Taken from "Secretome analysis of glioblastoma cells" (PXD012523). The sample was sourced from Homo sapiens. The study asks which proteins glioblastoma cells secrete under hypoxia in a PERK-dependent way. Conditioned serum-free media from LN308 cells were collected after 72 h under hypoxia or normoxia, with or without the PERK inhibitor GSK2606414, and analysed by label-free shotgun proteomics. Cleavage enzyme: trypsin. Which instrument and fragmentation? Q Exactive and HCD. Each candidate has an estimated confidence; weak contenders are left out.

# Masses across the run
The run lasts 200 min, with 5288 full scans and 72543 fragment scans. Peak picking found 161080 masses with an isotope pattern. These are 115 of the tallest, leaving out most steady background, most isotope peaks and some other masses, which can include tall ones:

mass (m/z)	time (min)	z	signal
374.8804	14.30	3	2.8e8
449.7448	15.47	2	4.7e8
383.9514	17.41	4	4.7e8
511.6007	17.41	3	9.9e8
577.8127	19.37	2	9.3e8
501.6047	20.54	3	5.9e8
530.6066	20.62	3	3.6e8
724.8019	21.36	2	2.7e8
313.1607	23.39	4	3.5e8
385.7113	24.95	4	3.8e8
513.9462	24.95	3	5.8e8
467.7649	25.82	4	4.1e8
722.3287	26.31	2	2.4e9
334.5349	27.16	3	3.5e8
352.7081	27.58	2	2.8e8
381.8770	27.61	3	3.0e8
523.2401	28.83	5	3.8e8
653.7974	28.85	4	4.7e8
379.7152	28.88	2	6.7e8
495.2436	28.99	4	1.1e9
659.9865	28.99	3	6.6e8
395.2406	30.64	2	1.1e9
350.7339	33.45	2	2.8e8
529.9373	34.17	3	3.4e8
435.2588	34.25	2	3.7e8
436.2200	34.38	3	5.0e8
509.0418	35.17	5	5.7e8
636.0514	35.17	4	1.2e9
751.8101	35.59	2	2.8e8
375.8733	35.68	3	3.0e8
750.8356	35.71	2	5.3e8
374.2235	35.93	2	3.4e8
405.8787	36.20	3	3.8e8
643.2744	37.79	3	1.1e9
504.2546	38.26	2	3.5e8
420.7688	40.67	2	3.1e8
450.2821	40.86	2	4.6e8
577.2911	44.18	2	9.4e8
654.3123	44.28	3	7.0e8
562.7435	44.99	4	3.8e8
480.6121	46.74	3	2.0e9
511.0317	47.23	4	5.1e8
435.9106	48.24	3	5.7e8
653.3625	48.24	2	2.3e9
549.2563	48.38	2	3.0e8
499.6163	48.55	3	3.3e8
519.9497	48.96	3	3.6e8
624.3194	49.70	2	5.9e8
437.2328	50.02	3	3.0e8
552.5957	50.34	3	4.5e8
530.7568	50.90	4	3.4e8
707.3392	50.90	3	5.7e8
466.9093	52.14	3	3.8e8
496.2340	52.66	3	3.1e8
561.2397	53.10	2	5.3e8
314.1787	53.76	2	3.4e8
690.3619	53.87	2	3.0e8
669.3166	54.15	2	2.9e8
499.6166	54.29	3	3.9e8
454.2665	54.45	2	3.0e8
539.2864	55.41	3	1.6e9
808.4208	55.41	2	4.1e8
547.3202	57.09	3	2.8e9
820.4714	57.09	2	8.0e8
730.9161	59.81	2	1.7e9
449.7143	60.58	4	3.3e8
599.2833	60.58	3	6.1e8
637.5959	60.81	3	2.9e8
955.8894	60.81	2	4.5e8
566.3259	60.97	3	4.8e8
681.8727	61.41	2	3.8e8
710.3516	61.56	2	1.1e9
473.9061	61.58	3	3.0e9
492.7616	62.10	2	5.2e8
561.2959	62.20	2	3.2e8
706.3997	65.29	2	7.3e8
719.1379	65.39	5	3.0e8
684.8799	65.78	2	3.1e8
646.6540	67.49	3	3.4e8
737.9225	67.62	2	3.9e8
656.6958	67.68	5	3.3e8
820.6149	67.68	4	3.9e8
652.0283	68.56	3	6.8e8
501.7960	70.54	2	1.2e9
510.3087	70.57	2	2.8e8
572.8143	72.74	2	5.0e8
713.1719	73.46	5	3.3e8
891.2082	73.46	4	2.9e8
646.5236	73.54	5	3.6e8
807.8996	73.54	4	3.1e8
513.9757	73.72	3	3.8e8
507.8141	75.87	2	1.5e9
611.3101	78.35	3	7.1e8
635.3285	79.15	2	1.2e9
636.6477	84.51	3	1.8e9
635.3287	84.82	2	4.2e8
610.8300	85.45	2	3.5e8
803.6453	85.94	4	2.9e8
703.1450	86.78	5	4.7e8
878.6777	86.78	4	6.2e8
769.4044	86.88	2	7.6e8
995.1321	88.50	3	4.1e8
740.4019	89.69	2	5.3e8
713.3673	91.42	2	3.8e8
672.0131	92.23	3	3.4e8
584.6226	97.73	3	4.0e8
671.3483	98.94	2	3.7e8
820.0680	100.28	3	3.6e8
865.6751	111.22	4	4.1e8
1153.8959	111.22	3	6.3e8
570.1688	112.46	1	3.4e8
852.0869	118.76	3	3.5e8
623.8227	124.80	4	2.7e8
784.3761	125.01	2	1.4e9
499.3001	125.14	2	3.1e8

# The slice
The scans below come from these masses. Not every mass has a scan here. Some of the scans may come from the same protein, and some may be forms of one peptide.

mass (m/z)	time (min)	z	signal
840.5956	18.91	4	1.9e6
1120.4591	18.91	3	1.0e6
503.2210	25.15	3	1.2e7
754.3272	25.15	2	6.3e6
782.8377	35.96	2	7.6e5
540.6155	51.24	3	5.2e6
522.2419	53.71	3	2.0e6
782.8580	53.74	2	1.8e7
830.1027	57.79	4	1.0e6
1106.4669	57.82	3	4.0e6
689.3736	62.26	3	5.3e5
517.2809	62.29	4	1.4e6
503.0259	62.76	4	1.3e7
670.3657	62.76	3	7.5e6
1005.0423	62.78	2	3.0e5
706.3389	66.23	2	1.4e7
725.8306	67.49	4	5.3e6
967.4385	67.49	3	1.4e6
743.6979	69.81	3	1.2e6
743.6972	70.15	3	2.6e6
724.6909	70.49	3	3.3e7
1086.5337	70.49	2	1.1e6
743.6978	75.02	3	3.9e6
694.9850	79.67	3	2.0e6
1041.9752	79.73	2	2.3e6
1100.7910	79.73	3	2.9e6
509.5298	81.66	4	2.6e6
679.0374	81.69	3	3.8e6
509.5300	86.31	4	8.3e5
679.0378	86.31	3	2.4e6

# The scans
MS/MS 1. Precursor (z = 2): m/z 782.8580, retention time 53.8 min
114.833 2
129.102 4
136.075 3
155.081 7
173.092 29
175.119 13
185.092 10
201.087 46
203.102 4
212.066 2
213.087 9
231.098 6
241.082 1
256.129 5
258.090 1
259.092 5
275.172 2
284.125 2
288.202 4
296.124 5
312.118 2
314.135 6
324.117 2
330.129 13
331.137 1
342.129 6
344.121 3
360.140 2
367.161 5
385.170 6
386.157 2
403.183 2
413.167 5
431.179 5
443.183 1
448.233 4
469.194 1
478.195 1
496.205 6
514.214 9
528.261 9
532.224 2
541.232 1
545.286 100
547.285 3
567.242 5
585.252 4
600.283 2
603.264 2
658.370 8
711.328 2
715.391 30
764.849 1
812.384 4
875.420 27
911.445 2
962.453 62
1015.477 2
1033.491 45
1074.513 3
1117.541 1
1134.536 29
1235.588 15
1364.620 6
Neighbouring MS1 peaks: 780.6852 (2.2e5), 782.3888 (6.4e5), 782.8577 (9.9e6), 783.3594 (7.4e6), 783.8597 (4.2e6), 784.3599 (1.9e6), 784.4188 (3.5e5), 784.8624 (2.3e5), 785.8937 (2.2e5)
Possible identities:
  AEETTASC[Carbamidomethyl]GLPC[Carbamidomethyl]LR: 99%
From: Signal peptide, CUB and EGF-like domain-containing protein 3 (SCUBE3, Q8IX30)
Peak annotations:
a2 173.092
y1 175.119
TT-H2O internal 185.092
b2 201.087
TT internal 203.102
ET-H2O internal 213.087
ET internal 231.098
EE-H2O internal 241.082
PC[Carbamidomethyl] internal 258.090
EE internal 259.092
y2 288.202
b3-H2O 312.118
b3 330.129
EET-H2O internal 342.129
EET internal 360.140
a4 403.183
b4-H2O 413.167
b4 431.179
y3 448.233
b5-H2O 514.214
y4-NH3 528.261
b5 532.224
y4 545.286
b6-H2O 585.252
b6 603.264
y5 658.370
y6 715.391
y7 875.420
y8 962.453
y9-H2O 1015.477
y9 1033.491
y10 1134.536
y11 1235.588
y12 1364.620

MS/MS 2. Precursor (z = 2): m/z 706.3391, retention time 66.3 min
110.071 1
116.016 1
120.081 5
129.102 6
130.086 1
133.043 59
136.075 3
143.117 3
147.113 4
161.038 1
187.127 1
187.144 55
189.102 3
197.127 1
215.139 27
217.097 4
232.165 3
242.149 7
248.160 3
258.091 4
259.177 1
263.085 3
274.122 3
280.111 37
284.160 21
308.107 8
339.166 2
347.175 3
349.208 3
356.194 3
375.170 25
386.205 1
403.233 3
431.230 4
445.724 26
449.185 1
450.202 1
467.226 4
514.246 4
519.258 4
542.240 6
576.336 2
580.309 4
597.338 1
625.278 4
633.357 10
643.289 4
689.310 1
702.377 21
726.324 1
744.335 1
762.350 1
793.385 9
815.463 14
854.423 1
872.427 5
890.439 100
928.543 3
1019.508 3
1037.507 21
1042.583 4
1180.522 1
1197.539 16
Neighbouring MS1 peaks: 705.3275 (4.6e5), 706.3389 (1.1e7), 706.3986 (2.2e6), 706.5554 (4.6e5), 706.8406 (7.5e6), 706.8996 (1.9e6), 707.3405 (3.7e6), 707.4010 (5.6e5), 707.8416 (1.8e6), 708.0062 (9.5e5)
Possible identities:
  TLC[Carbamidomethyl]FPC[Carbamidomethyl]GGGLTTK: 99%
From: Signal peptide, CUB and EGF-like domain-containing protein 3 (SCUBE3, Q8IX30)
Peak annotations:
F immonium 120.081
y1-H2O 129.102
y1-NH3 130.086
C(cam) immonium 133.043
y1 147.113
a2 187.144
b2-H2O 197.127
b2 215.139
y2 248.160
PC[Carbamidomethyl] internal 258.091
LC[Carbamidomethyl] internal 274.122
C[Carbamidomethyl]F-CO internal 280.111
C[Carbamidomethyl]F internal 308.107
a3 347.175
y3 349.208
b3 375.170
y9^2 445.724
y10^2 519.258
PC[Carbamidomethyl]GGGL internal 542.240
y6 576.336
y7 633.357
y8 793.385
y9-H2O 872.427
y9 890.439
y10 1037.507
y11-NH3 1180.522
y11 1197.539

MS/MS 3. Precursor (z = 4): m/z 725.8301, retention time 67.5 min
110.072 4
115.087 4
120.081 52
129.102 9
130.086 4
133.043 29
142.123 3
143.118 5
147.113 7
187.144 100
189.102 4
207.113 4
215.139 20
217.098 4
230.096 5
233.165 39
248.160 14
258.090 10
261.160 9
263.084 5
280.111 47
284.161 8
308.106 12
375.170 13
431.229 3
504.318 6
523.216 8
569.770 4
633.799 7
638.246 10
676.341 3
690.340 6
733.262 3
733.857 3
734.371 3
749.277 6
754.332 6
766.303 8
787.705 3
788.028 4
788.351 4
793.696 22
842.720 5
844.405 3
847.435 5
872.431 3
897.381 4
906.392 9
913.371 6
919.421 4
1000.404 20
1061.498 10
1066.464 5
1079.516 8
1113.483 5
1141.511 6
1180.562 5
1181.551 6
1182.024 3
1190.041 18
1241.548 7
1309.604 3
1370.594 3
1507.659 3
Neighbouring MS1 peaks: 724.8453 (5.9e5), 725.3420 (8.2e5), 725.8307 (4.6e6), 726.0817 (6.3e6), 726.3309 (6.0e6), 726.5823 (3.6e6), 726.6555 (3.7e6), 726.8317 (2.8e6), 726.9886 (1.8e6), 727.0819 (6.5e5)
Relative to scan 2, the neutral mass is about 1488.63 Da heavier. The peaks in common include scan 2's b2, b3, y1 and y2. Shifted by that mass, divided by the ion's charge: that scan's y9^2 to 1190.041 (y22^2 here).
Possible identities:
  TLC[Carbamidomethyl]FPC[Carbamidomethyl]GGGLTTKHEGAISFQDC[Carbamidomethyl]DTK: 99%
From: Signal peptide, CUB and EGF-like domain-containing protein 3 (SCUBE3, Q8IX30)
Peak annotations:
H immonium 110.072
F immonium 120.081
y1-H2O 129.102
y1-NH3 130.086
C(cam) immonium 133.043
y1 147.113
a2 187.144
b2 215.139
PC[Carbamidomethyl]-CO internal 230.096
y2 248.160
PC[Carbamidomethyl] internal 258.090
C[Carbamidomethyl]F-CO internal 280.111
C[Carbamidomethyl]F internal 308.106
b3 375.170
y4 523.216
y5 638.246
y6-NH3 749.277
y13^2 754.332
y6 766.303
y22^3 793.696
y23^3 842.720
y7 913.371
y16^2 919.421
y8 1000.404
y20^2 1061.498
y9 1113.483
y21^2 1141.511
y22^2 1190.041
y11 1241.548
y12 1370.594
y13 1507.659

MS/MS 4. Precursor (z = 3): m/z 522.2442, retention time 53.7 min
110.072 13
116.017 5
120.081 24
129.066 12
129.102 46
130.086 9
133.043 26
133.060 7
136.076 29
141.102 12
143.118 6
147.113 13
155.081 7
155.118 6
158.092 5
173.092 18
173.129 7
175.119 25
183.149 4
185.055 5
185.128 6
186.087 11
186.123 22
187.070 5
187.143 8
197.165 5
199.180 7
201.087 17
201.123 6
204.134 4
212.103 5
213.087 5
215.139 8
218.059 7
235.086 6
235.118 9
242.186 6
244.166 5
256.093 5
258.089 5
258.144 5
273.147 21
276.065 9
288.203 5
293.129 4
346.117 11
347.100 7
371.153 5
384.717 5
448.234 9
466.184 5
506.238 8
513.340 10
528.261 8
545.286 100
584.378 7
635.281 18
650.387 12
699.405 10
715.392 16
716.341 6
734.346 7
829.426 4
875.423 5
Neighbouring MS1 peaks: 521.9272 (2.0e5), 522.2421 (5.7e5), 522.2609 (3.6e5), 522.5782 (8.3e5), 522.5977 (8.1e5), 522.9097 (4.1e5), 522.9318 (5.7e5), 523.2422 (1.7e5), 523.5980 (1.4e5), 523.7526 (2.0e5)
Same neutral mass as scan 1, at another charge and at about the same time. Recurring here: that scan's b2, y1, y2, y3, y4, y6 and y7.
Possible identities:
  AEETTASC[Carbamidomethyl]GLPC[Carbamidomethyl]LR: 90%
From: Signal peptide, CUB and EGF-like domain-containing protein 3 (SCUBE3, Q8IX30)
Peak annotations:
C(cam) immonium 133.043
y1-NH3 158.092
a2 173.092
y1 175.119
b2 201.087
y4^2 273.147
y2 288.203
y3 448.234
y4-NH3 528.261
y4 545.286
y6 715.392
y7 875.423

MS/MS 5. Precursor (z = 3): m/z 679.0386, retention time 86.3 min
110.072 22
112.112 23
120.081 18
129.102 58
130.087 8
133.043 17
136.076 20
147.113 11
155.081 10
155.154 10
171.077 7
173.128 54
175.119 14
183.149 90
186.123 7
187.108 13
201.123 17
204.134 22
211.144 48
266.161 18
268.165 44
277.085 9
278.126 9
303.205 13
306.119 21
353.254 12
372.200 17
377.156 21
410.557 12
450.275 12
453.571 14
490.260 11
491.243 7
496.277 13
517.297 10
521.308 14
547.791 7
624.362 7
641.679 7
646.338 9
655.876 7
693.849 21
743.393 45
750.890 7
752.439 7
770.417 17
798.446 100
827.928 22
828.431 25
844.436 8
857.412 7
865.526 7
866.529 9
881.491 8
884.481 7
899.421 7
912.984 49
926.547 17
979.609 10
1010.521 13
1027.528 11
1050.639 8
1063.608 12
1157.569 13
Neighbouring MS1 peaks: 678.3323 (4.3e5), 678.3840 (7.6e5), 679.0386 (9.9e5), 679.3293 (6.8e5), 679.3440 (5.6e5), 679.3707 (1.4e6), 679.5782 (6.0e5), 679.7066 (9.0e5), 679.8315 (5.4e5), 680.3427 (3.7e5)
Possible identities:
  [Delta:H(2)C(2)]-LAGLDYELAHKPGLVAGER: 85%
From: Signal peptide, CUB and EGF-like domain-containing protein 3 (SCUBE3, Q8IX30)
Peak annotations:
H immonium 110.072
a1 112.112
Y immonium 136.076
PG internal 155.081
y1 175.119
a2 183.149
b2 211.144
HK internal 266.161
b3 268.165
b5 496.277
y12^2 624.362
y14^2 770.417
y8 798.446
y15^2 827.928
y15^2 M+1 828.431
y16^2 884.481
y17^2 912.984
y9 926.547
y10 1063.608

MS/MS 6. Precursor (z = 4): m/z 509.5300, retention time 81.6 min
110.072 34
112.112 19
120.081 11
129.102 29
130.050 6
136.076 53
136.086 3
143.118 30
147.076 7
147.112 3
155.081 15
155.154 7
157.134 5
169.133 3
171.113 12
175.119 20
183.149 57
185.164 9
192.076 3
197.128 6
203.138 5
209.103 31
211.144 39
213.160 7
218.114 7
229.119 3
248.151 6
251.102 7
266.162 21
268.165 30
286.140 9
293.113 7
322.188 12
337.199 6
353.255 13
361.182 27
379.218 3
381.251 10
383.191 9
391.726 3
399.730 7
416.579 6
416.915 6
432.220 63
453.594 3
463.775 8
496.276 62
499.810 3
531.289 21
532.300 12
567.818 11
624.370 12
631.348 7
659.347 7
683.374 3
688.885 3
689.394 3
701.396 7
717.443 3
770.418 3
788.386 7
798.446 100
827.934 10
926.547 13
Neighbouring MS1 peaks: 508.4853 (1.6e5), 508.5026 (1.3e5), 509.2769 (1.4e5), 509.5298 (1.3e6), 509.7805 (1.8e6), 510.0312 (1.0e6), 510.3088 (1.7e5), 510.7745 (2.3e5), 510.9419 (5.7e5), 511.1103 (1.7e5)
Same neutral mass as scan 5, in a different charge state, but 5 min earlier. The peaks in common include that scan's b3, b5, y1, y8, y9, y12^2, y14^2 and y15^2.
Possible identities:
  [Delta:H(2)C(2)]-LAGLDYELAHKPGLVAGER: 85%
From: Signal peptide, CUB and EGF-like domain-containing protein 3 (SCUBE3, Q8IX30)
Peak annotations:
H immonium 110.072
a1 112.112
Y immonium 136.076
GL-CO internal 143.118
PG internal 155.081
GL internal 171.113
y1 175.119
a2 183.149
LV-CO internal 185.164
AH internal 209.103
b2 211.144
LV internal 213.160
LD internal 229.119
HK internal 266.162
b3 268.165
GLD internal 286.140
YE internal 293.113
LAH internal 322.188
AHK internal 337.199
a4 353.255
y3 361.182
b4 381.251
y8^2 399.730
y12^3 416.579
y12^3 M+1 416.915
y4 432.220
y9^2 463.775
b5 496.276
y5 531.289
y10^2 532.300
y11^2 567.818
y12^2 624.370
a6 631.348
b6 659.347
y7-H2O 683.374
y13^2 688.885
y7 701.396
y14^2 770.418
b7 788.386
y8 798.446
y15^2 827.934
y9 926.547

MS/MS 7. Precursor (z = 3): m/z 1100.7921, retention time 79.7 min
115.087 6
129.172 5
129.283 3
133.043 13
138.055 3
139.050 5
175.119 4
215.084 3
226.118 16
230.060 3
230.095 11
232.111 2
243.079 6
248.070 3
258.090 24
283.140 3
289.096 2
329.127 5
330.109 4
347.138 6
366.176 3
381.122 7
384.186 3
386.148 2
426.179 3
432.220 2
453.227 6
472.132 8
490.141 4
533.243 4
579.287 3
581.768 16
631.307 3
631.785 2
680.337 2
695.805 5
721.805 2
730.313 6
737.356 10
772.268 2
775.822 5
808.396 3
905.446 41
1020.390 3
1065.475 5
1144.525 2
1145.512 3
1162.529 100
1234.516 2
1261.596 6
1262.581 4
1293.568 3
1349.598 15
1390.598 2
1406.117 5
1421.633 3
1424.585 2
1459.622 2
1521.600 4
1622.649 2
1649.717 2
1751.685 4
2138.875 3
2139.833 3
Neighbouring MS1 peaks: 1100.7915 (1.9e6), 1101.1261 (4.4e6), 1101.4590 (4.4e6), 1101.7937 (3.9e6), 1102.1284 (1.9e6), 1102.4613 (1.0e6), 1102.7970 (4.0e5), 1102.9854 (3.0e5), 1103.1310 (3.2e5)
Possible identities:
  C[Pyro-carbamidomethyl]VSC[Carbamidomethyl]PQGTYYHGQTEQC[Carbamidomethyl]VPC[Carbamidomethyl]PAGTFQER: 75%
From: Signal peptide, CUB and EGF-like domain-containing protein 3 (SCUBE3, Q8IX30), if the peptide is right
Peak annotations:
C(cam) immonium 133.043
y1 175.119
a2 215.084
PQ internal 226.118
SC[Carbamidomethyl]-H2O internal 230.060
C[Carbamidomethyl]P-CO internal 230.095
b2 243.079
SC[Carbamidomethyl] internal 248.070
C[Carbamidomethyl]P internal 258.090
PQG internal 283.140
QC[Carbamidomethyl] internal 289.096
C[Carbamidomethyl]PA internal 329.127
b3 330.109
VSC[Carbamidomethyl] internal 347.138
PQGT internal 384.186
C[Carbamidomethyl]PQ internal 386.148
PC[Carbamidomethyl]PA internal 426.179
y3 432.220
y8^2 453.227
b4-H2O 472.132
b4 490.141
y9^2 533.243
y4 579.287
y10^2 581.768
y11^2 631.307
y5 680.337
y6 737.356
b7 772.268
y7 808.396
y8 905.446
b17^2 1020.390
y9 1065.475
y10-H2O 1144.525
y10-NH3 1145.512
y10 1162.529
y11 1261.596
y22^2 1293.568
y24^2 1406.117
y12 1421.633
b13 1521.600
b14 1622.649
b15 1751.685

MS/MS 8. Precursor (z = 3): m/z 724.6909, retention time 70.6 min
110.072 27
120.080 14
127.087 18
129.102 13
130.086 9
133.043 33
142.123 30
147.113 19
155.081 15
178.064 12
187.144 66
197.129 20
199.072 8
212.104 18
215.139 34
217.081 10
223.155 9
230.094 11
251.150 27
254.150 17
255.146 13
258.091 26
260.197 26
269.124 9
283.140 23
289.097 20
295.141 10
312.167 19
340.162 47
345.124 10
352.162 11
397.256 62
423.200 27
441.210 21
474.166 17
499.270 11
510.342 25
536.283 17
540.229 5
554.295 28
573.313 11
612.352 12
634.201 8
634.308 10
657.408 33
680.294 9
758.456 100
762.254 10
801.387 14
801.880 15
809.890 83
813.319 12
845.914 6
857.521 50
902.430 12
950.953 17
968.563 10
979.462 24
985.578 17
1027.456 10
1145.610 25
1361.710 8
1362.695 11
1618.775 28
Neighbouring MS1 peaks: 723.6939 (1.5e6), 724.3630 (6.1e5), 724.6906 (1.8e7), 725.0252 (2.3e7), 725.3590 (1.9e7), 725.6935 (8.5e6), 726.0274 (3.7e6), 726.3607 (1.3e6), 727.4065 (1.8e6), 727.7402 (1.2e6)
Possible identities:
  ITGPGGAPC[Carbamidomethyl]SEC[Carbamidomethyl]QVTFIHLK: 99%
From: Signal peptide, CUB and EGF-like domain-containing protein 3 (SCUBE3, Q8IX30)
Peak annotations:
H immonium 110.072
F immonium 120.080
GP-CO internal 127.087
y1-H2O 129.102
y1-NH3 130.086
C(cam) immonium 133.043
y1 147.113
GP internal 155.081
a2 187.144
b2-H2O 197.129
SE-H2O internal 199.072
GPG internal 212.104
b2 215.139
SE internal 217.081
IH-CO internal 223.155
PC[Carbamidomethyl]-CO internal 230.094
IH internal 251.150
b3-H2O 254.150
PC[Carbamidomethyl] internal 258.091
y2 260.197
GPGG internal 269.124
PGGA internal 283.140
C[Carbamidomethyl]Q internal 289.097
PC[Carbamidomethyl]S internal 345.124
y3 397.256
PC[Carbamidomethyl]SE internal 474.166
TFIH internal 499.270
y4 510.342
b7-H2O 536.283
b7 554.295
y9^2 573.313
PC[Carbamidomethyl]SEC[Carbamidomethyl] internal 634.201
y17^3 634.308
y5 657.408
y6 758.456
PC[Carbamidomethyl]SEC[Carbamidomethyl]Q internal 762.254
y13-NH3^2 801.387
y13^2 809.890
y7 857.521
y16^2 902.430
y17^2 950.953
y8-NH3 968.563
y18^2 979.462
y8 985.578
b11 1027.456
y9 1145.610
y13 1618.775

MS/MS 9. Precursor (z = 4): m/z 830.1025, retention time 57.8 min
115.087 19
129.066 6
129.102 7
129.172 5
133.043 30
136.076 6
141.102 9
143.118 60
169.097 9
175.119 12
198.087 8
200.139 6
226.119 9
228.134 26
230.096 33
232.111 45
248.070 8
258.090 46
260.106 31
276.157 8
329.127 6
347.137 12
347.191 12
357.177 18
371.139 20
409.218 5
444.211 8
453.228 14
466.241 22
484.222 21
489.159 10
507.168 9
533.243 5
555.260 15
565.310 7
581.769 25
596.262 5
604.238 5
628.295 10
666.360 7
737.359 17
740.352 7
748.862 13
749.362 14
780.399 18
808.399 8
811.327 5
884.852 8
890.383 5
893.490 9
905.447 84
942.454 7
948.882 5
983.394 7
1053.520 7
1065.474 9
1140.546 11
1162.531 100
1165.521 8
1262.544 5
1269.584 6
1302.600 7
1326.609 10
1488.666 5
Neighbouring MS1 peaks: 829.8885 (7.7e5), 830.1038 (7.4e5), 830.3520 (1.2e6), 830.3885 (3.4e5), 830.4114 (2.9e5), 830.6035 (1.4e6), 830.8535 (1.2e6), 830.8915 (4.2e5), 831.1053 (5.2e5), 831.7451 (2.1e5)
Possible identities:
  C[Carbamidomethyl]VSC[Carbamidomethyl]PQGTYYHGQTEQC[Carbamidomethyl]VPC[Carbamidomethyl]PAGTFQER: 90%
From: Signal peptide, CUB and EGF-like domain-containing protein 3 (SCUBE3, Q8IX30)
Peak annotations:
AG internal 129.066
a1 133.043
Y immonium 136.076
PA-CO internal 141.102
PA internal 169.097
y1 175.119
PQ internal 226.119
C[Carbamidomethyl]P-CO internal 230.096
a2 232.111
SC[Carbamidomethyl] internal 248.070
C[Carbamidomethyl]P internal 258.090
b2 260.106
b3-H2O 329.127
b3 347.137
y8^2 453.228
b4-H2O 489.159
b4 507.168
y9^2 533.243
y10^2 581.769
y6 737.359
y7 808.399
b14-H2O^2 811.327
b15^2 884.852
y15^2 890.383
y8 905.447
b16^2 948.882
y9 1065.474
y10 1162.531

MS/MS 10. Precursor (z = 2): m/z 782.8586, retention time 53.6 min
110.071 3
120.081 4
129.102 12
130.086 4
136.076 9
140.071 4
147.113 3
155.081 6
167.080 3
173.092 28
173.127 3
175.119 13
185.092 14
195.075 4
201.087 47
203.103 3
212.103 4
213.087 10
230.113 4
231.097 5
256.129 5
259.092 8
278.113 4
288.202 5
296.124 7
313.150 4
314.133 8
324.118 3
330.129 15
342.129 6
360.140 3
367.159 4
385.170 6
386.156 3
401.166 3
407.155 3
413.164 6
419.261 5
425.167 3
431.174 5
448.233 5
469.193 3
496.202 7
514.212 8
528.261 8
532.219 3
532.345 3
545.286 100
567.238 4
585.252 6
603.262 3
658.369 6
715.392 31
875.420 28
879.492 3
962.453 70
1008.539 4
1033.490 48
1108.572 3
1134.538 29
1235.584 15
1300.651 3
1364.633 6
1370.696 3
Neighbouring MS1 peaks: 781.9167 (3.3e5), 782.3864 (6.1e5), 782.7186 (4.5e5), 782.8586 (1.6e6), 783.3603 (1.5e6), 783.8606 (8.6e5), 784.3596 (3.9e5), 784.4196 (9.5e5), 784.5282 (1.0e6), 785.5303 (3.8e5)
The same precursor as scan 1 and at about the same time. Recurring here: that scan's y5, y6, y7, y8, y9, y10, y11 and y12.
Possible identities:
  AEETTASC[Carbamidomethyl]GLPC[Carbamidomethyl]LR: 99%
From: Signal peptide, CUB and EGF-like domain-containing protein 3 (SCUBE3, Q8IX30)
Peak annotations:
a2 173.092
y1 175.119
TT-H2O internal 185.092
b2 201.087
TT internal 203.103
ET-H2O internal 213.087
ET internal 231.097
EE internal 259.092
y2 288.202
b3 330.129
EET-H2O internal 342.129
EET internal 360.140
b4-H2O 413.164
b4 431.174
y3 448.233
b5-H2O 514.212
y4-NH3 528.261
b5 532.219
y4 545.286
b6-H2O 585.252
b6 603.262
y5 658.369
y6 715.392
y7 875.420
y8 962.453
y9 1033.490
y10 1134.538
y11 1235.584
y12 1364.633

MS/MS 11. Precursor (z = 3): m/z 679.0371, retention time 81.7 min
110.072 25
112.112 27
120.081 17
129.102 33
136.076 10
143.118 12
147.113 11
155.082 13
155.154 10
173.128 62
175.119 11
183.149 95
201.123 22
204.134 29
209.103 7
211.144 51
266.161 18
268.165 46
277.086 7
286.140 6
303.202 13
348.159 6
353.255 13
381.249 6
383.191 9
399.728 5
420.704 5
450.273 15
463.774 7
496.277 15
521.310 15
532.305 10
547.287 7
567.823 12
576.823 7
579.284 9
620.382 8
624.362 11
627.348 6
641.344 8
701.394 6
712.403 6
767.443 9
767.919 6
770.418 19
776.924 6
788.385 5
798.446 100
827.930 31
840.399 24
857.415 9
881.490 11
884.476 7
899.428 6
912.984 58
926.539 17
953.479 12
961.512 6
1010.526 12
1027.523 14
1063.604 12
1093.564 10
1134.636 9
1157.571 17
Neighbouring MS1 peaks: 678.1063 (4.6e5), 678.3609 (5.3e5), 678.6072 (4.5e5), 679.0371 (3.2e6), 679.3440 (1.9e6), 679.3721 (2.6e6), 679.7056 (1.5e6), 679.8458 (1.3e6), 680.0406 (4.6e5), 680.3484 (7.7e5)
The same neutral mass as scan 6, at another charge and at about the same time. Recurring here: that scan's y8^2, y9, y9^2, y10^2, y11^2, y12^2, y14^2 and y15^2.
Possible identities:
  [Delta:H(2)C(2)]-LAGLDYELAHKPGLVAGER: 80%
From: Signal peptide, CUB and EGF-like domain-containing protein 3 (SCUBE3, Q8IX30), if the peptide is right
Peak annotations:
H immonium 110.072
a1 112.112
Y immonium 136.076
PG internal 155.082
y1 175.119
a2 183.149
AH internal 209.103
b2 211.144
HK internal 266.161
b3 268.165
GLD internal 286.140
a4 353.255
b4 381.249
y8^2 399.728
y9^2 463.774
b5 496.277
y10^2 532.305
y11^2 567.823
y12^2 624.362
y6-NH3 627.348
y7 701.394
y14^2 770.418
b7 788.385
y8 798.446
y15^2 827.930
y16^2 884.476
y17^2 912.984
y9 926.539
y10 1063.604
y11 1134.636

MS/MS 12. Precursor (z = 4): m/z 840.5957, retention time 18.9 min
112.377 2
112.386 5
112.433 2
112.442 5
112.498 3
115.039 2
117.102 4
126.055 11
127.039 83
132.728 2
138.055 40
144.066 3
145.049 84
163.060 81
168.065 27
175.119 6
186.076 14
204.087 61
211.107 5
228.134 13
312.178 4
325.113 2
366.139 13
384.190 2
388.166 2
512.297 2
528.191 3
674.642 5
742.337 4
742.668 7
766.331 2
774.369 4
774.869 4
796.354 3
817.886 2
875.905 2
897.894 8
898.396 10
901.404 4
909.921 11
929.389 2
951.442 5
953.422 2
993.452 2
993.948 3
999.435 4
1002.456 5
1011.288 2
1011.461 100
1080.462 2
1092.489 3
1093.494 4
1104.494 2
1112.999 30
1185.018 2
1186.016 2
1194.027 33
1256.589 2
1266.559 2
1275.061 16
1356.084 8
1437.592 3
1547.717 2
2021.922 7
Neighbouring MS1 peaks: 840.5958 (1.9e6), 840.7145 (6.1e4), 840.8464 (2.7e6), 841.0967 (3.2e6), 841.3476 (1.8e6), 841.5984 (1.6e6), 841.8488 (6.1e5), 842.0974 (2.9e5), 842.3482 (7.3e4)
Possible identities:
  VQC[Carbamidomethyl]SPGHYYN[Glycan:HexNAc2Hex7]TSIHR: 90%
From: Signal peptide, CUB and EGF-like domain-containing protein 3 (SCUBE3, Q8IX30)
Peak annotations:
oxonium HexNAc fragment 138.055
oxonium HexNAc fragment 144.066
oxonium HexNAc-2H2O 168.065
y1 175.119
oxonium HexNAc-H2O 186.076
oxonium HexNAc 204.087
b2-NH3 211.107
b2 228.134
y2 312.178
oxonium HexHexNAc 366.139
b3 388.166
y4 512.297
oxonium Hex2HexNAc 528.191
Y1^3 674.642
Y2^3 742.337
Y2^3 M+1 742.668
b7 766.331
y13^2 796.354
a8 901.404
Y0^2 909.921
b8 929.389
Y1^2 1011.461
Y2^2 1112.999
Y3^2 1194.027
Y4^2 1275.061
Y5^2 1356.084
Y1 2021.922

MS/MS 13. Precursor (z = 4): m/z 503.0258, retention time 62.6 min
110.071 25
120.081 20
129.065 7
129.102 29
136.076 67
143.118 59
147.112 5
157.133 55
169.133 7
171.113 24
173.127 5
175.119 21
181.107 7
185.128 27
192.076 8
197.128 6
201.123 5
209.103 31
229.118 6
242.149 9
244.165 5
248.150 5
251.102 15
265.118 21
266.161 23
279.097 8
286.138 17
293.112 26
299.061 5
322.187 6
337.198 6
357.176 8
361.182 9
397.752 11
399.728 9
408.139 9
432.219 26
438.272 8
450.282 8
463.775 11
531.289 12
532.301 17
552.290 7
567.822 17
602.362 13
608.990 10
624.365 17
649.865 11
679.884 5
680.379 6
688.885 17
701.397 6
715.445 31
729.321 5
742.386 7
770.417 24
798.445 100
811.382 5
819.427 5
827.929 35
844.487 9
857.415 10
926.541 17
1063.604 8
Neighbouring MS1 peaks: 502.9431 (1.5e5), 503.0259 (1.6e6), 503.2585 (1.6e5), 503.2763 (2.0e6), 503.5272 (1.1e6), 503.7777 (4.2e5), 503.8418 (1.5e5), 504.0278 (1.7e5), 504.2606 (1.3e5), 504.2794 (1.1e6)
Relative to scan 6, the neutral mass is about 26.02 Da lighter. Recurring here: scan 6's y9, y9^2, y10^2, y11^2, y12^2, y13^2, y14^2 and y15^2. Shifted by that mass: scan 6's b2 to 185.128, b3 to 242.149.
Possible identities:
  LAGLDYELAHKPGLVAGER: 99%
From: Signal peptide, CUB and EGF-like domain-containing protein 3 (SCUBE3, Q8IX30)
Peak annotations:
H immonium 110.071
AG internal 129.065
Y immonium 136.076
GL-CO internal 143.118
a2 157.133
GL internal 171.113
y1 175.119
AH-CO internal 181.107
b2 185.128
LD-CO internal 201.123
AH internal 209.103
LD internal 229.118
b3 242.149
DY-CO internal 251.102
YE-CO internal 265.118
HK internal 266.161
DY internal 279.097
GLD internal 286.138
YE internal 293.112
LAH internal 322.187
AHK internal 337.198
AGLD internal 357.176
y3 361.182
y8^2 399.728
DYE internal 408.139
y4 432.219
PGLVA internal 438.272
LAHK internal 450.282
y9^2 463.775
y5 531.289
y10^2 532.301
y15^3 552.290
y11^2 567.822
y17^3 608.990
y12^2 624.365
y13-H2O^2 679.884
y13-NH3^2 680.379
y13^2 688.885
y7 701.397
y14^2 770.417
y8 798.445
y15^2 827.929
y9 926.541
y10 1063.604

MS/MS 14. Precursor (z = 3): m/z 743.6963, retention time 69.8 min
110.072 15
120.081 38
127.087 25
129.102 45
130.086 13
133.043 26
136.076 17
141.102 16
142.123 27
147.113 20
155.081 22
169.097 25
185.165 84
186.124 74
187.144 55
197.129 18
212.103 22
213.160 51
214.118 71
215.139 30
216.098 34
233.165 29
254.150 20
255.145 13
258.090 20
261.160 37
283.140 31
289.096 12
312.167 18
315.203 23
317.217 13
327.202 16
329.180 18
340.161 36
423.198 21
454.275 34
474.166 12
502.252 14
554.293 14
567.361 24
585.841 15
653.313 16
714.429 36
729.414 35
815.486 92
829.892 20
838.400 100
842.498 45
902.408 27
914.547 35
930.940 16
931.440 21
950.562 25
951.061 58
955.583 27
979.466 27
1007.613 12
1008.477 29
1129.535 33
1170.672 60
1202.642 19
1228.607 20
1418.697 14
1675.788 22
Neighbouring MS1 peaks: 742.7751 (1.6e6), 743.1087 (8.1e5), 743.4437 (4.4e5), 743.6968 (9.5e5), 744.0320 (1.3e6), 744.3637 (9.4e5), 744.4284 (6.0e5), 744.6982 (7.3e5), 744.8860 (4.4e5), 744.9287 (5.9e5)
Against scan 8, this peptide measures about 57.02 Da heavier. Recurring here: that scan's b2, b7 and y1. Moved by the same mass: that scan's y3 to 454.275, y4 to 567.361, y5 to 714.429, y7 to 914.547, y9 to 1202.642.
Possible identities:
  ITGPGGAPC[Carbamidomethyl]SEC[Carbamidomethyl]QVTFIH[Carbamidomethyl]LK: 60%
From: Signal peptide, CUB and EGF-like domain-containing protein 3 (SCUBE3, Q8IX30), if the peptide is right
Peak annotations:
H immonium 110.072
F immonium 120.081
y1-H2O 129.102
y1-NH3 130.086
C(cam) immonium 133.043
y1 147.113
a2 187.144
b2-H2O 197.129
GPG internal 212.103
b2 215.139
b3-H2O 254.150
PGGA internal 283.140
QVT internal 329.180
y3 454.275
PC[Carbamidomethyl]SE internal 474.166
b7 554.293
y4 567.361
y17^3 653.313
y5 714.429
y13-NH3^2 829.892
y13^2 838.400
y7 914.547
y16^2 930.940
y16^2 M+1 931.440
y17^2 979.466
y9 1202.642
y11 1418.697
y13 1675.788

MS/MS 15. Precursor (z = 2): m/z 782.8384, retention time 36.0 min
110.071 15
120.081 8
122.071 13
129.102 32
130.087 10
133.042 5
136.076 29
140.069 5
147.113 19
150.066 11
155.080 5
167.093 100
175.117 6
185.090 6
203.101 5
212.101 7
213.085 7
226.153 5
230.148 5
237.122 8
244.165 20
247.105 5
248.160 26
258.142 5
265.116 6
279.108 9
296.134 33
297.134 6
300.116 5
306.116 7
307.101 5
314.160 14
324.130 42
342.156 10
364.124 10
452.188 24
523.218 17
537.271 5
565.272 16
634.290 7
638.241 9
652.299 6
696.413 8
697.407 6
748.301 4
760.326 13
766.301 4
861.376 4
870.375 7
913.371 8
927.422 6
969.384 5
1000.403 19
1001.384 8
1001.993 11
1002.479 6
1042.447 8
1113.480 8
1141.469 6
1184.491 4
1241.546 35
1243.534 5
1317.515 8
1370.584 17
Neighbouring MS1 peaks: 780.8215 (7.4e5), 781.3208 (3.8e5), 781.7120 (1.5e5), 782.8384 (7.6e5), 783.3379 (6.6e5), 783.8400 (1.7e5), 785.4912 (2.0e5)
Relative to scan 3, this peptide measures about 1335.63 Da lighter. The peaks in common include scan 3's y4, y5, y6, y7, y8, y9, y11 and y12.
Possible identities:
  H[Carbamidomethyl]EGAISFQDC[Carbamidomethyl]DTK: 55%
  [Carbamidomethyl]-HEGAISFQDC[Carbamidomethyl]DTK: 35%
Localization is not certain.
From: Signal peptide, CUB and EGF-like domain-containing protein 3 (SCUBE3, Q8IX30)
Peak annotations under the best match:
H immonium 110.071
F immonium 120.081
y1-H2O 129.102
y1-NH3 130.087
C(cam) immonium 133.042
y1 147.113
a1 167.093
y2-H2O 230.148
y2 248.160
a2 296.134
b2-H2O 306.116
b2 324.130
b4 452.188
y4 523.218
b5 565.272
b6-H2O 634.290
y5 638.241
b6 652.299
y6 766.301
y7 913.371
b8 927.422
y8 1000.403
b9 1042.447
y9 1113.480
y11 1241.546
b11 1317.515
y12 1370.584

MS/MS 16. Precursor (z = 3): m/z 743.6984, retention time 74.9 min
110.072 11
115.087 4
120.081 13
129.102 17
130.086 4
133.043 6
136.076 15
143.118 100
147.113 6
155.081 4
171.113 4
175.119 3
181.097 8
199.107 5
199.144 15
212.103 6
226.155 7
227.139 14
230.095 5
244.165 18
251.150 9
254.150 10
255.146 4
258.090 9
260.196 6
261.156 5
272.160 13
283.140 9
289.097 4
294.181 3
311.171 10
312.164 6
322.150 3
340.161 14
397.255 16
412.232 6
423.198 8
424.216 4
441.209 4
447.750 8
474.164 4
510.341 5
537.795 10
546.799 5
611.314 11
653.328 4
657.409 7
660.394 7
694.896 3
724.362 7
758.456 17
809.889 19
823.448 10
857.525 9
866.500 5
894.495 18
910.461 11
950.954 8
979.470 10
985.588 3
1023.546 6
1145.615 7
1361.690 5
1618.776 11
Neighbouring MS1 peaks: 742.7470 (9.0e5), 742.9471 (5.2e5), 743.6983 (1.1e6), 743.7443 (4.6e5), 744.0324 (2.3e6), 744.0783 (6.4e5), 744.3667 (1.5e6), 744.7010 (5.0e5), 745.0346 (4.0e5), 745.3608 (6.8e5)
Against scan 8, the neutral mass is about 57.02 Da heavier. Shared peaks include that scan's y6, y7, y8, y9, y13, y13^2, y17^2 and y18^2. Shifted by that mass: that scan's b2 to 272.160, b7 to 611.314.
Possible identities:
  [Carbamidomethyl]-ITGPGGAPC[Carbamidomethyl]SEC[Carbamidomethyl]QVTFIHLK: 85%
From: Signal peptide, CUB and EGF-like domain-containing protein 3 (SCUBE3, Q8IX30)
Peak annotations:
H immonium 110.072
F immonium 120.081
y1-H2O 129.102
y1-NH3 130.086
C(cam) immonium 133.043
a1 143.118
y1 147.113
GP internal 155.081
b1 171.113
GPG internal 212.103
PC[Carbamidomethyl]-CO internal 230.095
a2 244.165
IH internal 251.150
b2-H2O 254.150
PC[Carbamidomethyl] internal 258.090
y2 260.196
b2 272.160
PGGA internal 283.140
C[Carbamidomethyl]Q internal 289.097
b3-H2O 311.171
y3 397.255
PC[Carbamidomethyl]SE internal 474.164
y4 510.341
b7 611.314
y5 657.409
y6 758.456
y13^2 809.889
y7 857.525
y17^2 950.954
y18^2 979.470
y8 985.588
y9 1145.615
y11 1361.690
y13 1618.776

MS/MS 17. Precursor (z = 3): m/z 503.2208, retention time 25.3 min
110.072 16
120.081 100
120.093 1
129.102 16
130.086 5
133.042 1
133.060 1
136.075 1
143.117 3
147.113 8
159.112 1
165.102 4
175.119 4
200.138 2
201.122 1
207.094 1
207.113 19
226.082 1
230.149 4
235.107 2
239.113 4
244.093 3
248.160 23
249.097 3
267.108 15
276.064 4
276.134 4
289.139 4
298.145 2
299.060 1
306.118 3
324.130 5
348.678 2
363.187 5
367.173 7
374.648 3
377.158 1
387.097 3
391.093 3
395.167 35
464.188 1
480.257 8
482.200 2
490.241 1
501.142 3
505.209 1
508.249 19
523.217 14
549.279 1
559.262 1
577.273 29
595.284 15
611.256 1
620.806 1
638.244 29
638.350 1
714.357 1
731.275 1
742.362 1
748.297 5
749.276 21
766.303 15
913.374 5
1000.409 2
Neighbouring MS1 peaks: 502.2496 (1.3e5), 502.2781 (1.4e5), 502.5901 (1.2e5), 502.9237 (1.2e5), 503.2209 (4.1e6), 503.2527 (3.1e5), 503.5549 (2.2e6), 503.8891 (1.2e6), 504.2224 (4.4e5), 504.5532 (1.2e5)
Against scan 3, the neutral mass is about 1392.65 Da lighter. Recurring here: scan 3's y1, y2, y4, y5, y6, y7 and y8.
Possible identities:
  HEGAISFQDC[Carbamidomethyl]DTK: 99%
From: Signal peptide, CUB and EGF-like domain-containing protein 3 (SCUBE3, Q8IX30)
Peak annotations:
H immonium 110.072
F immonium 120.081
y1-H2O 129.102
y1-NH3 130.086
C(cam) immonium 133.042
y1 147.113
IS internal 201.122
SF-CO internal 207.113
y2-H2O 230.149
SF internal 235.107
a2 239.113
QD internal 244.093
y2 248.160
b2-H2O 249.097
b2 267.108
DC[Carbamidomethyl] internal 276.064
FQ internal 276.134
b6-H2O^2 289.139
b6^2 298.145
b3-H2O 306.118
b3 324.130
y3 363.187
a4 367.173
y6-H2O^2 374.648
b4-H2O 377.158
DC[Carbamidomethyl]D internal 391.093
b4 395.167
a5 480.257
b5-H2O 490.241
y4-H2O 505.209
b5 508.249
y4 523.217
b6-H2O 577.273
b6 595.284
y5 638.244
y6-H2O 748.297
y6-NH3 749.276
y6 766.303
y7 913.374
y8 1000.409

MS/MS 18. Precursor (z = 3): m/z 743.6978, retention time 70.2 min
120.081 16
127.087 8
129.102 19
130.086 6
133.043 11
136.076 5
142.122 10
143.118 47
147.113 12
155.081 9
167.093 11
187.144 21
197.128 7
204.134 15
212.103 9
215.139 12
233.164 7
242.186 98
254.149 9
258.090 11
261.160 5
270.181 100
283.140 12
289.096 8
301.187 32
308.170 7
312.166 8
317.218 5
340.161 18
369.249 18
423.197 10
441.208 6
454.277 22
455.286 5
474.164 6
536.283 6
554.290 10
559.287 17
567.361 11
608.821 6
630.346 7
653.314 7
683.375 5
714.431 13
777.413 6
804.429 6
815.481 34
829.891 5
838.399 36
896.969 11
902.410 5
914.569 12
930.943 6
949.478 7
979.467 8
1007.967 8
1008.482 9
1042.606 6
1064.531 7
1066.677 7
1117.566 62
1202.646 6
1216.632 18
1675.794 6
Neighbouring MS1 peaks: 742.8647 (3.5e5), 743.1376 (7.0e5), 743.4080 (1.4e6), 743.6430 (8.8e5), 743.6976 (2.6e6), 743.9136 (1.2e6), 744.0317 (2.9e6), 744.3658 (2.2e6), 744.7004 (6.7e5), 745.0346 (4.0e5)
Compared with scan 8, this peptide measures about 57.02 Da heavier. Recurring here: scan 8's b2, b7 and y1. Moved by the same mass: scan 8's y3 to 454.277, y4 to 567.361, y5 to 714.431, y6 to 815.481, y8 to 1042.606.
Possible identities:
  ITGPGGAPC[Carbamidomethyl]SEC[Carbamidomethyl]QVTFIH[Carbamidomethyl]LK: 55%
From: Signal peptide, CUB and EGF-like domain-containing protein 3 (SCUBE3, Q8IX30), if the peptide is right
Peak annotations:
F immonium 120.081
y1-H2O 129.102
y1-NH3 130.086
C(cam) immonium 133.043
y1 147.113
a2 187.144
b2-H2O 197.128
GPG internal 212.103
b2 215.139
y2-H2O 242.186
b3-H2O 254.149
PGGA internal 283.140
y3 454.277
PC[Carbamidomethyl]SE internal 474.164
b7-H2O 536.283
b7 554.290
y4 567.361
y17^3 653.314
y5 714.431
y6 815.481
y13-NH3^2 829.891
y13^2 838.399
y16^2 930.943
y17^2 979.467
y8 1042.606
y9 1202.646
y13 1675.794

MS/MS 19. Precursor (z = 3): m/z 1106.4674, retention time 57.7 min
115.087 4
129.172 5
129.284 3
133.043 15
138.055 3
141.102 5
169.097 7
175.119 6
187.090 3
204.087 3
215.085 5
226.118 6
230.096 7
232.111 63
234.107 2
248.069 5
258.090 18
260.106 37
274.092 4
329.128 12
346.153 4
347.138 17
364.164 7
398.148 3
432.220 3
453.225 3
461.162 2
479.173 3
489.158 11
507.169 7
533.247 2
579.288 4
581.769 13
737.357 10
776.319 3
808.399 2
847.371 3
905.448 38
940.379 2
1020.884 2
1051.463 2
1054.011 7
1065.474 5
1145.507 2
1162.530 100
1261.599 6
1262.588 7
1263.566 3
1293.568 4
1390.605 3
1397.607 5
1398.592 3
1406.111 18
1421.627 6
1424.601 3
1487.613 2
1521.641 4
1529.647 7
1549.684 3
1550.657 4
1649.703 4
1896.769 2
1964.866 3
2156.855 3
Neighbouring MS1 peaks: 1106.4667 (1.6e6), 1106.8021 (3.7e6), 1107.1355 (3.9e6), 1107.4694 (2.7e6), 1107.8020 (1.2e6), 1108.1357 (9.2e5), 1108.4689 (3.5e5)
Same neutral mass as scan 9, in a different charge state and at about the same time. Shared peaks include that scan's y6, y7, y8, y8^2, y9, y9^2, y10 and y10^2.
Possible identities:
  C[Carbamidomethyl]VSC[Carbamidomethyl]PQGTYYHGQTEQC[Carbamidomethyl]VPC[Carbamidomethyl]PAGTFQER: 99%
From: Signal peptide, CUB and EGF-like domain-containing protein 3 (SCUBE3, Q8IX30)
Peak annotations:
a1 133.043
PA-CO internal 141.102
PA internal 169.097
y1 175.119
PQ internal 226.118
C[Carbamidomethyl]P-CO internal 230.096
a2 232.111
SC[Carbamidomethyl] internal 248.069
C[Carbamidomethyl]P internal 258.090
b2 260.106
b3-H2O 329.128
b3 347.138
y3 432.220
y8^2 453.225
a4 479.173
b4-H2O 489.158
b4 507.169
y9^2 533.247
y4 579.288
y10^2 581.769
y6 737.357
y7 808.399
y8 905.448
b16-NH3^2 940.379
y18^2 1051.463
y9 1065.474
y10-NH3 1145.507
y10 1162.530
y11 1261.599
y22^2 1293.568
y24-NH3^2 1397.607
y24^2 1406.111
y12 1421.627
y26^2 1529.647
y13 1549.684
b16 1896.769
y17 1964.866

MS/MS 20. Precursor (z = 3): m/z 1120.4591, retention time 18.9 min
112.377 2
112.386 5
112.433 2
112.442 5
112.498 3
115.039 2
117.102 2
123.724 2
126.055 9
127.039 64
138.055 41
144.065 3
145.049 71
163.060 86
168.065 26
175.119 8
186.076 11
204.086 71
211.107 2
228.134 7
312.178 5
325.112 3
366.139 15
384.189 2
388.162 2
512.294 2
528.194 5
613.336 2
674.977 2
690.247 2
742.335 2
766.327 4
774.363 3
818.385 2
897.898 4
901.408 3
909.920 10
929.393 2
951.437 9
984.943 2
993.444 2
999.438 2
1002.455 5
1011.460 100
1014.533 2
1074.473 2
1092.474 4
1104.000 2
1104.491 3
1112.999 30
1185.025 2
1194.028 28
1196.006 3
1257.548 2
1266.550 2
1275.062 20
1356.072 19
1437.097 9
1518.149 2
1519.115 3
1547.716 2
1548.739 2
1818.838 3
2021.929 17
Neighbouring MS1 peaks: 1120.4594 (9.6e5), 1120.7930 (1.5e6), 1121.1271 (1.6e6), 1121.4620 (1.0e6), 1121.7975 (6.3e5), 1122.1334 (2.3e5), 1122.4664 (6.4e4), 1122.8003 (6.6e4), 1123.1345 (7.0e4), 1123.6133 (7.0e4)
Possible identities:
  VQC[Carbamidomethyl]SPGHYYN[Glycan:HexNAc2Hex7]TSIHR: 90%
From: Signal peptide, CUB and EGF-like domain-containing protein 3 (SCUBE3, Q8IX30)
Peak annotations:
oxonium HexNAc fragment 138.055
oxonium HexNAc fragment 144.065
oxonium HexNAc-2H2O 168.065
y1 175.119
oxonium HexNAc-H2O 186.076
oxonium HexNAc 204.086
b2-NH3 211.107
b2 228.134
y2 312.178
oxonium HexHexNAc 366.139
b3 388.162
y4 512.294
oxonium Hex2HexNAc 528.194
y5 613.336
Y2^3 742.335
b7 766.327
Y0^2 909.920
b8 929.393
Y1^2 1011.460
Y2^2 1112.999
Y3^2 1194.028
Y4^2 1275.062
Y5^2 1356.072
Y0 1818.838
Y1 2021.929

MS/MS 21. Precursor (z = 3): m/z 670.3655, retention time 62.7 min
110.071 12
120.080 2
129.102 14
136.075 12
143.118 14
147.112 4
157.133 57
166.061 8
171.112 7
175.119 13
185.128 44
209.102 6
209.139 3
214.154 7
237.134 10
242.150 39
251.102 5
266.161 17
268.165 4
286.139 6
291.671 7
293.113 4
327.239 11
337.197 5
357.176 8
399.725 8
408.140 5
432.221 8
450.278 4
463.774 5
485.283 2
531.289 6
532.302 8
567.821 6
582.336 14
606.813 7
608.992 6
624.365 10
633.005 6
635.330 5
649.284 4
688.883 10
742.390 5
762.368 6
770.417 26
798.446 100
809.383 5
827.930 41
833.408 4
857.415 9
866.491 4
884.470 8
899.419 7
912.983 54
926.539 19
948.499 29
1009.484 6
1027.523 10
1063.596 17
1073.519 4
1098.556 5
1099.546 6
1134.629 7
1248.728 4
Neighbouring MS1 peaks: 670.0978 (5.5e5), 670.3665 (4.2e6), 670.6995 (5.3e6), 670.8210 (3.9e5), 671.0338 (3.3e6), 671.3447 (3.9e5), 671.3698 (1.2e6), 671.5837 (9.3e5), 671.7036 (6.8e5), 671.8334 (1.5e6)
Same neutral mass as scan 13, in a different charge state and at about the same time. Recurring here: scan 13's y10, y10^2, y11^2, y12^2, y13^2, y14^2, y15^2 and y17^3.
Possible identities:
  LAGLDYELAHKPGLVAGER: 99%
From: Signal peptide, CUB and EGF-like domain-containing protein 3 (SCUBE3, Q8IX30)
Peak annotations:
H immonium 110.071
Y immonium 136.075
GL-CO internal 143.118
a2 157.133
GL internal 171.112
y1 175.119
b2 185.128
AH internal 209.102
a3 214.154
b3 242.150
HK internal 266.161
PGL internal 268.165
GLD internal 286.139
YE internal 293.113
AHK internal 337.197
AGLD internal 357.176
y8^2 399.725
DYE internal 408.140
y4 432.221
LAHK internal 450.278
y9^2 463.774
y5 531.289
y10^2 532.302
y11^2 567.821
y17^3 608.992
y12^2 624.365
y13^2 688.883
b7 762.368
y14^2 770.417
y8 798.446
y15^2 827.930
y16^2 884.470
y17^2 912.983
y9 926.539
y18^2 948.499
y10 1063.596
y11 1134.629

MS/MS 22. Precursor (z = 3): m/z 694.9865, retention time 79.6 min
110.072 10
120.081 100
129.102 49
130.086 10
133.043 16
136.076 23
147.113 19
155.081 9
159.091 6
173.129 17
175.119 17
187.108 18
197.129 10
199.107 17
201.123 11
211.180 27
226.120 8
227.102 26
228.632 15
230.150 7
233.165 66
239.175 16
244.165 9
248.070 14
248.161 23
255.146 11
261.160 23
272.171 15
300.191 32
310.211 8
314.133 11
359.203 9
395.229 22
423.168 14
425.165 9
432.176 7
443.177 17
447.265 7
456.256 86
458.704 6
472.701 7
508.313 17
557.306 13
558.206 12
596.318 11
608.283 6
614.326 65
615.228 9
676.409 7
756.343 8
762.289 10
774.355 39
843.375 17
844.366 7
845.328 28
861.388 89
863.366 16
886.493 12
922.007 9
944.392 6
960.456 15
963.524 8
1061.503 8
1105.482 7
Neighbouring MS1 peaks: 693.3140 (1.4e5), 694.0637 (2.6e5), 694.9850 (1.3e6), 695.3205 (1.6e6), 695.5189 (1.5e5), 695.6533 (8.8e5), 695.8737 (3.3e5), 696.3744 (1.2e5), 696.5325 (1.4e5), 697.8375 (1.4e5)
Possible identities:
  FLPESEN[Deamidated]GFTVSC[Carbamidomethyl]GTPSPR: 90%
From: Signal peptide, CUB and EGF-like domain-containing protein 3 (SCUBE3, Q8IX30)
Peak annotations:
F immonium 120.081
C(cam) immonium 133.043
TV-CO internal 173.129
y1 175.119
VS internal 187.108
TP internal 199.107
TV internal 201.123
PE internal 227.102
y4^2 228.632
a2 233.165
SC[Carbamidomethyl] internal 248.070
y2-NH3 255.146
b2 261.160
y2 272.171
PES internal 314.133
y3 359.203
PESE internal 443.177
y4 456.256
y5 557.306
PESEN[Deamidated] internal 558.206
y6-H2O 596.318
y6 614.326
PESEN[Deamidated]G internal 615.228
y7-H2O 756.343
y7 774.355
y8-H2O 843.375
y8-NH3 844.366
y8 861.388
y16^2 863.366
y9 960.456
y10 1061.503
b10-H2O 1105.482

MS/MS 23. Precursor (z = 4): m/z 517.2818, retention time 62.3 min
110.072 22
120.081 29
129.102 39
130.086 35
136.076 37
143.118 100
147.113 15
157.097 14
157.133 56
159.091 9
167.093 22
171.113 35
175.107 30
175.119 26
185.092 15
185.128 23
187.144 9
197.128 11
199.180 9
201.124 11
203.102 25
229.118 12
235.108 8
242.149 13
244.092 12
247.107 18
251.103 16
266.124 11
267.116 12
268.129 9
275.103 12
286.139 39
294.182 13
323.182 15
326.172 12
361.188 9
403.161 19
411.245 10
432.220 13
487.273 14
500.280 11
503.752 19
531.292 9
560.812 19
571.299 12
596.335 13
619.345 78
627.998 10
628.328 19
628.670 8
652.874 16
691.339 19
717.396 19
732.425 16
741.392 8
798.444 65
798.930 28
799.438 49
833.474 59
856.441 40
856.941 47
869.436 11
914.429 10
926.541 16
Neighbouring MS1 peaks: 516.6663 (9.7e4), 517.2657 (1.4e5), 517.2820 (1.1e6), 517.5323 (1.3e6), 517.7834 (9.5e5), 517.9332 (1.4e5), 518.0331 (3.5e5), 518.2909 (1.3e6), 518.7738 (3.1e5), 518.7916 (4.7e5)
Relative to scan 21, this peptide measures about 57.02 Da heavier. The peaks in common include that scan's b2, b3, y1, y4, y5, y8 and y9. Shifted by that mass, divided by the ion's charge: scan 21's y10^2 to 560.812, y11^2 to 596.335, y12^2 to 652.874, y13^2 to 717.396, y14^2 to 798.930.
Possible identities:
  LAGLDYELAH[Carbamidomethyl]KPGLVAGER: 85%
From: Signal peptide, CUB and EGF-like domain-containing protein 3 (SCUBE3, Q8IX30)
Peak annotations:
H immonium 110.072
Y immonium 136.076
a2 157.133
y1 175.119
b2 185.128
b3 242.149
GLD internal 286.139
y4 432.220
y5 531.292
y10^2 560.812
y15^3 571.299
y11^2 596.335
y17^3 627.998
y17^3 M+1 628.328
y12^2 652.874
y13^2 717.396
y8 798.444
y14^2 798.930
y14^2 M+1 799.438
y15^2 856.441
y15^2 M+1 856.941
y9 926.541

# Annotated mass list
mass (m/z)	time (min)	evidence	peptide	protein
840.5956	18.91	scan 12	VQC[Carbamidomethyl]SPGHYYN[Glycan:HexNAc2Hex7]TSIHR	SCUBE3
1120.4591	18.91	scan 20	VQC[Carbamidomethyl]SPGHYYN[Glycan:HexNAc2Hex7]TSIHR	SCUBE3
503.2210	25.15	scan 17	HEGAISFQDC[Carbamidomethyl]DTK	SCUBE3
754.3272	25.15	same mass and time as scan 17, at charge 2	HEGAISFQDC[Carbamidomethyl]DTK	SCUBE3
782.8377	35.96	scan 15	H[Carbamidomethyl]EGAISFQDC[Carbamidomethyl]DTK (site uncertain)	SCUBE3
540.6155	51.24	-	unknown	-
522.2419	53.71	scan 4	AEETTASC[Carbamidomethyl]GLPC[Carbamidomethyl]LR	SCUBE3
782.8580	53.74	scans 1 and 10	AEETTASC[Carbamidomethyl]GLPC[Carbamidomethyl]LR	SCUBE3
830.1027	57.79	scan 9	C[Carbamidomethyl]VSC[Carbamidomethyl]PQGTYYHGQTEQC[Carbamidomethyl]VPC[Carbamidomethyl]PAGTFQER	SCUBE3
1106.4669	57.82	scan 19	C[Carbamidomethyl]VSC[Carbamidomethyl]PQGTYYHGQTEQC[Carbamidomethyl]VPC[Carbamidomethyl]PAGTFQER	SCUBE3
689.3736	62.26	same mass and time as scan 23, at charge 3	LAGLDYELAH[Carbamidomethyl]KPGLVAGER	SCUBE3
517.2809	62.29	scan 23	LAGLDYELAH[Carbamidomethyl]KPGLVAGER	SCUBE3
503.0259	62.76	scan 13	LAGLDYELAHKPGLVAGER	SCUBE3
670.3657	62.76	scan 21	LAGLDYELAHKPGLVAGER	SCUBE3
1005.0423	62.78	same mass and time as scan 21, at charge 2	LAGLDYELAHKPGLVAGER	SCUBE3
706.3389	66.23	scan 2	TLC[Carbamidomethyl]FPC[Carbamidomethyl]GGGLTTK	SCUBE3
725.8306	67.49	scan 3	TLC[Carbamidomethyl]FPC[Carbamidomethyl]GGGLTTKHEGAISFQDC[Carbamidomethyl]DTK	SCUBE3
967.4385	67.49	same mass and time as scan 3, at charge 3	TLC[Carbamidomethyl]FPC[Carbamidomethyl]GGGLTTKHEGAISFQDC[Carbamidomethyl]DTK	SCUBE3
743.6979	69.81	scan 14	ITGPGGAPC[Carbamidomethyl]SEC[Carbamidomethyl]QVTFIH[Carbamidomethyl]LK (uncertain)	SCUBE3, if the peptide is right
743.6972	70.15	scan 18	ITGPGGAPC[Carbamidomethyl]SEC[Carbamidomethyl]QVTFIH[Carbamidomethyl]LK (uncertain)	SCUBE3, if the peptide is right
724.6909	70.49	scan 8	ITGPGGAPC[Carbamidomethyl]SEC[Carbamidomethyl]QVTFIHLK	SCUBE3
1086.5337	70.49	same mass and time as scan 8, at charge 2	ITGPGGAPC[Carbamidomethyl]SEC[Carbamidomethyl]QVTFIHLK	SCUBE3
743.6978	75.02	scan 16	[Carbamidomethyl]-ITGPGGAPC[Carbamidomethyl]SEC[Carbamidomethyl]QVTFIHLK	SCUBE3
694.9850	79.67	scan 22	FLPESEN[Deamidated]GFTVSC[Carbamidomethyl]GTPSPR	SCUBE3
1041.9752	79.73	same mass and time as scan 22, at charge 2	FLPESEN[Deamidated]GFTVSC[Carbamidomethyl]GTPSPR	SCUBE3
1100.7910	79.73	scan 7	C[Pyro-carbamidomethyl]VSC[Carbamidomethyl]PQGTYYHGQTEQC[Carbamidomethyl]VPC[Carbamidomethyl]PAGTFQER (uncertain)	SCUBE3, if the peptide is right
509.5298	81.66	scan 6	[Delta:H(2)C(2)]-LAGLDYELAHKPGLVAGER	SCUBE3
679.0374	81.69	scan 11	[Delta:H(2)C(2)]-LAGLDYELAHKPGLVAGER (uncertain)	SCUBE3, if the peptide is right
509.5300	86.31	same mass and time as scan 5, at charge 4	[Delta:H(2)C(2)]-LAGLDYELAHKPGLVAGER	SCUBE3
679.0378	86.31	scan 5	[Delta:H(2)C(2)]-LAGLDYELAHKPGLVAGER	SCUBE3

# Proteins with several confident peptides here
- Scans 1, 2, 3, 4, 5, 6, 8, 9, 10, 12, 13, 15, 16, 17, 19, 20, 21, 22 and 23: 9 peptides of Signal peptide, CUB and EGF-like domain-containing protein 3 (SCUBE3, Q8IX30). These scans cover residues 435-453, 508-527, 560-573, 600-618, 636-663 and 721-761 of its 993 residues. Scans 7, 11, 14 and 18 may belong here too.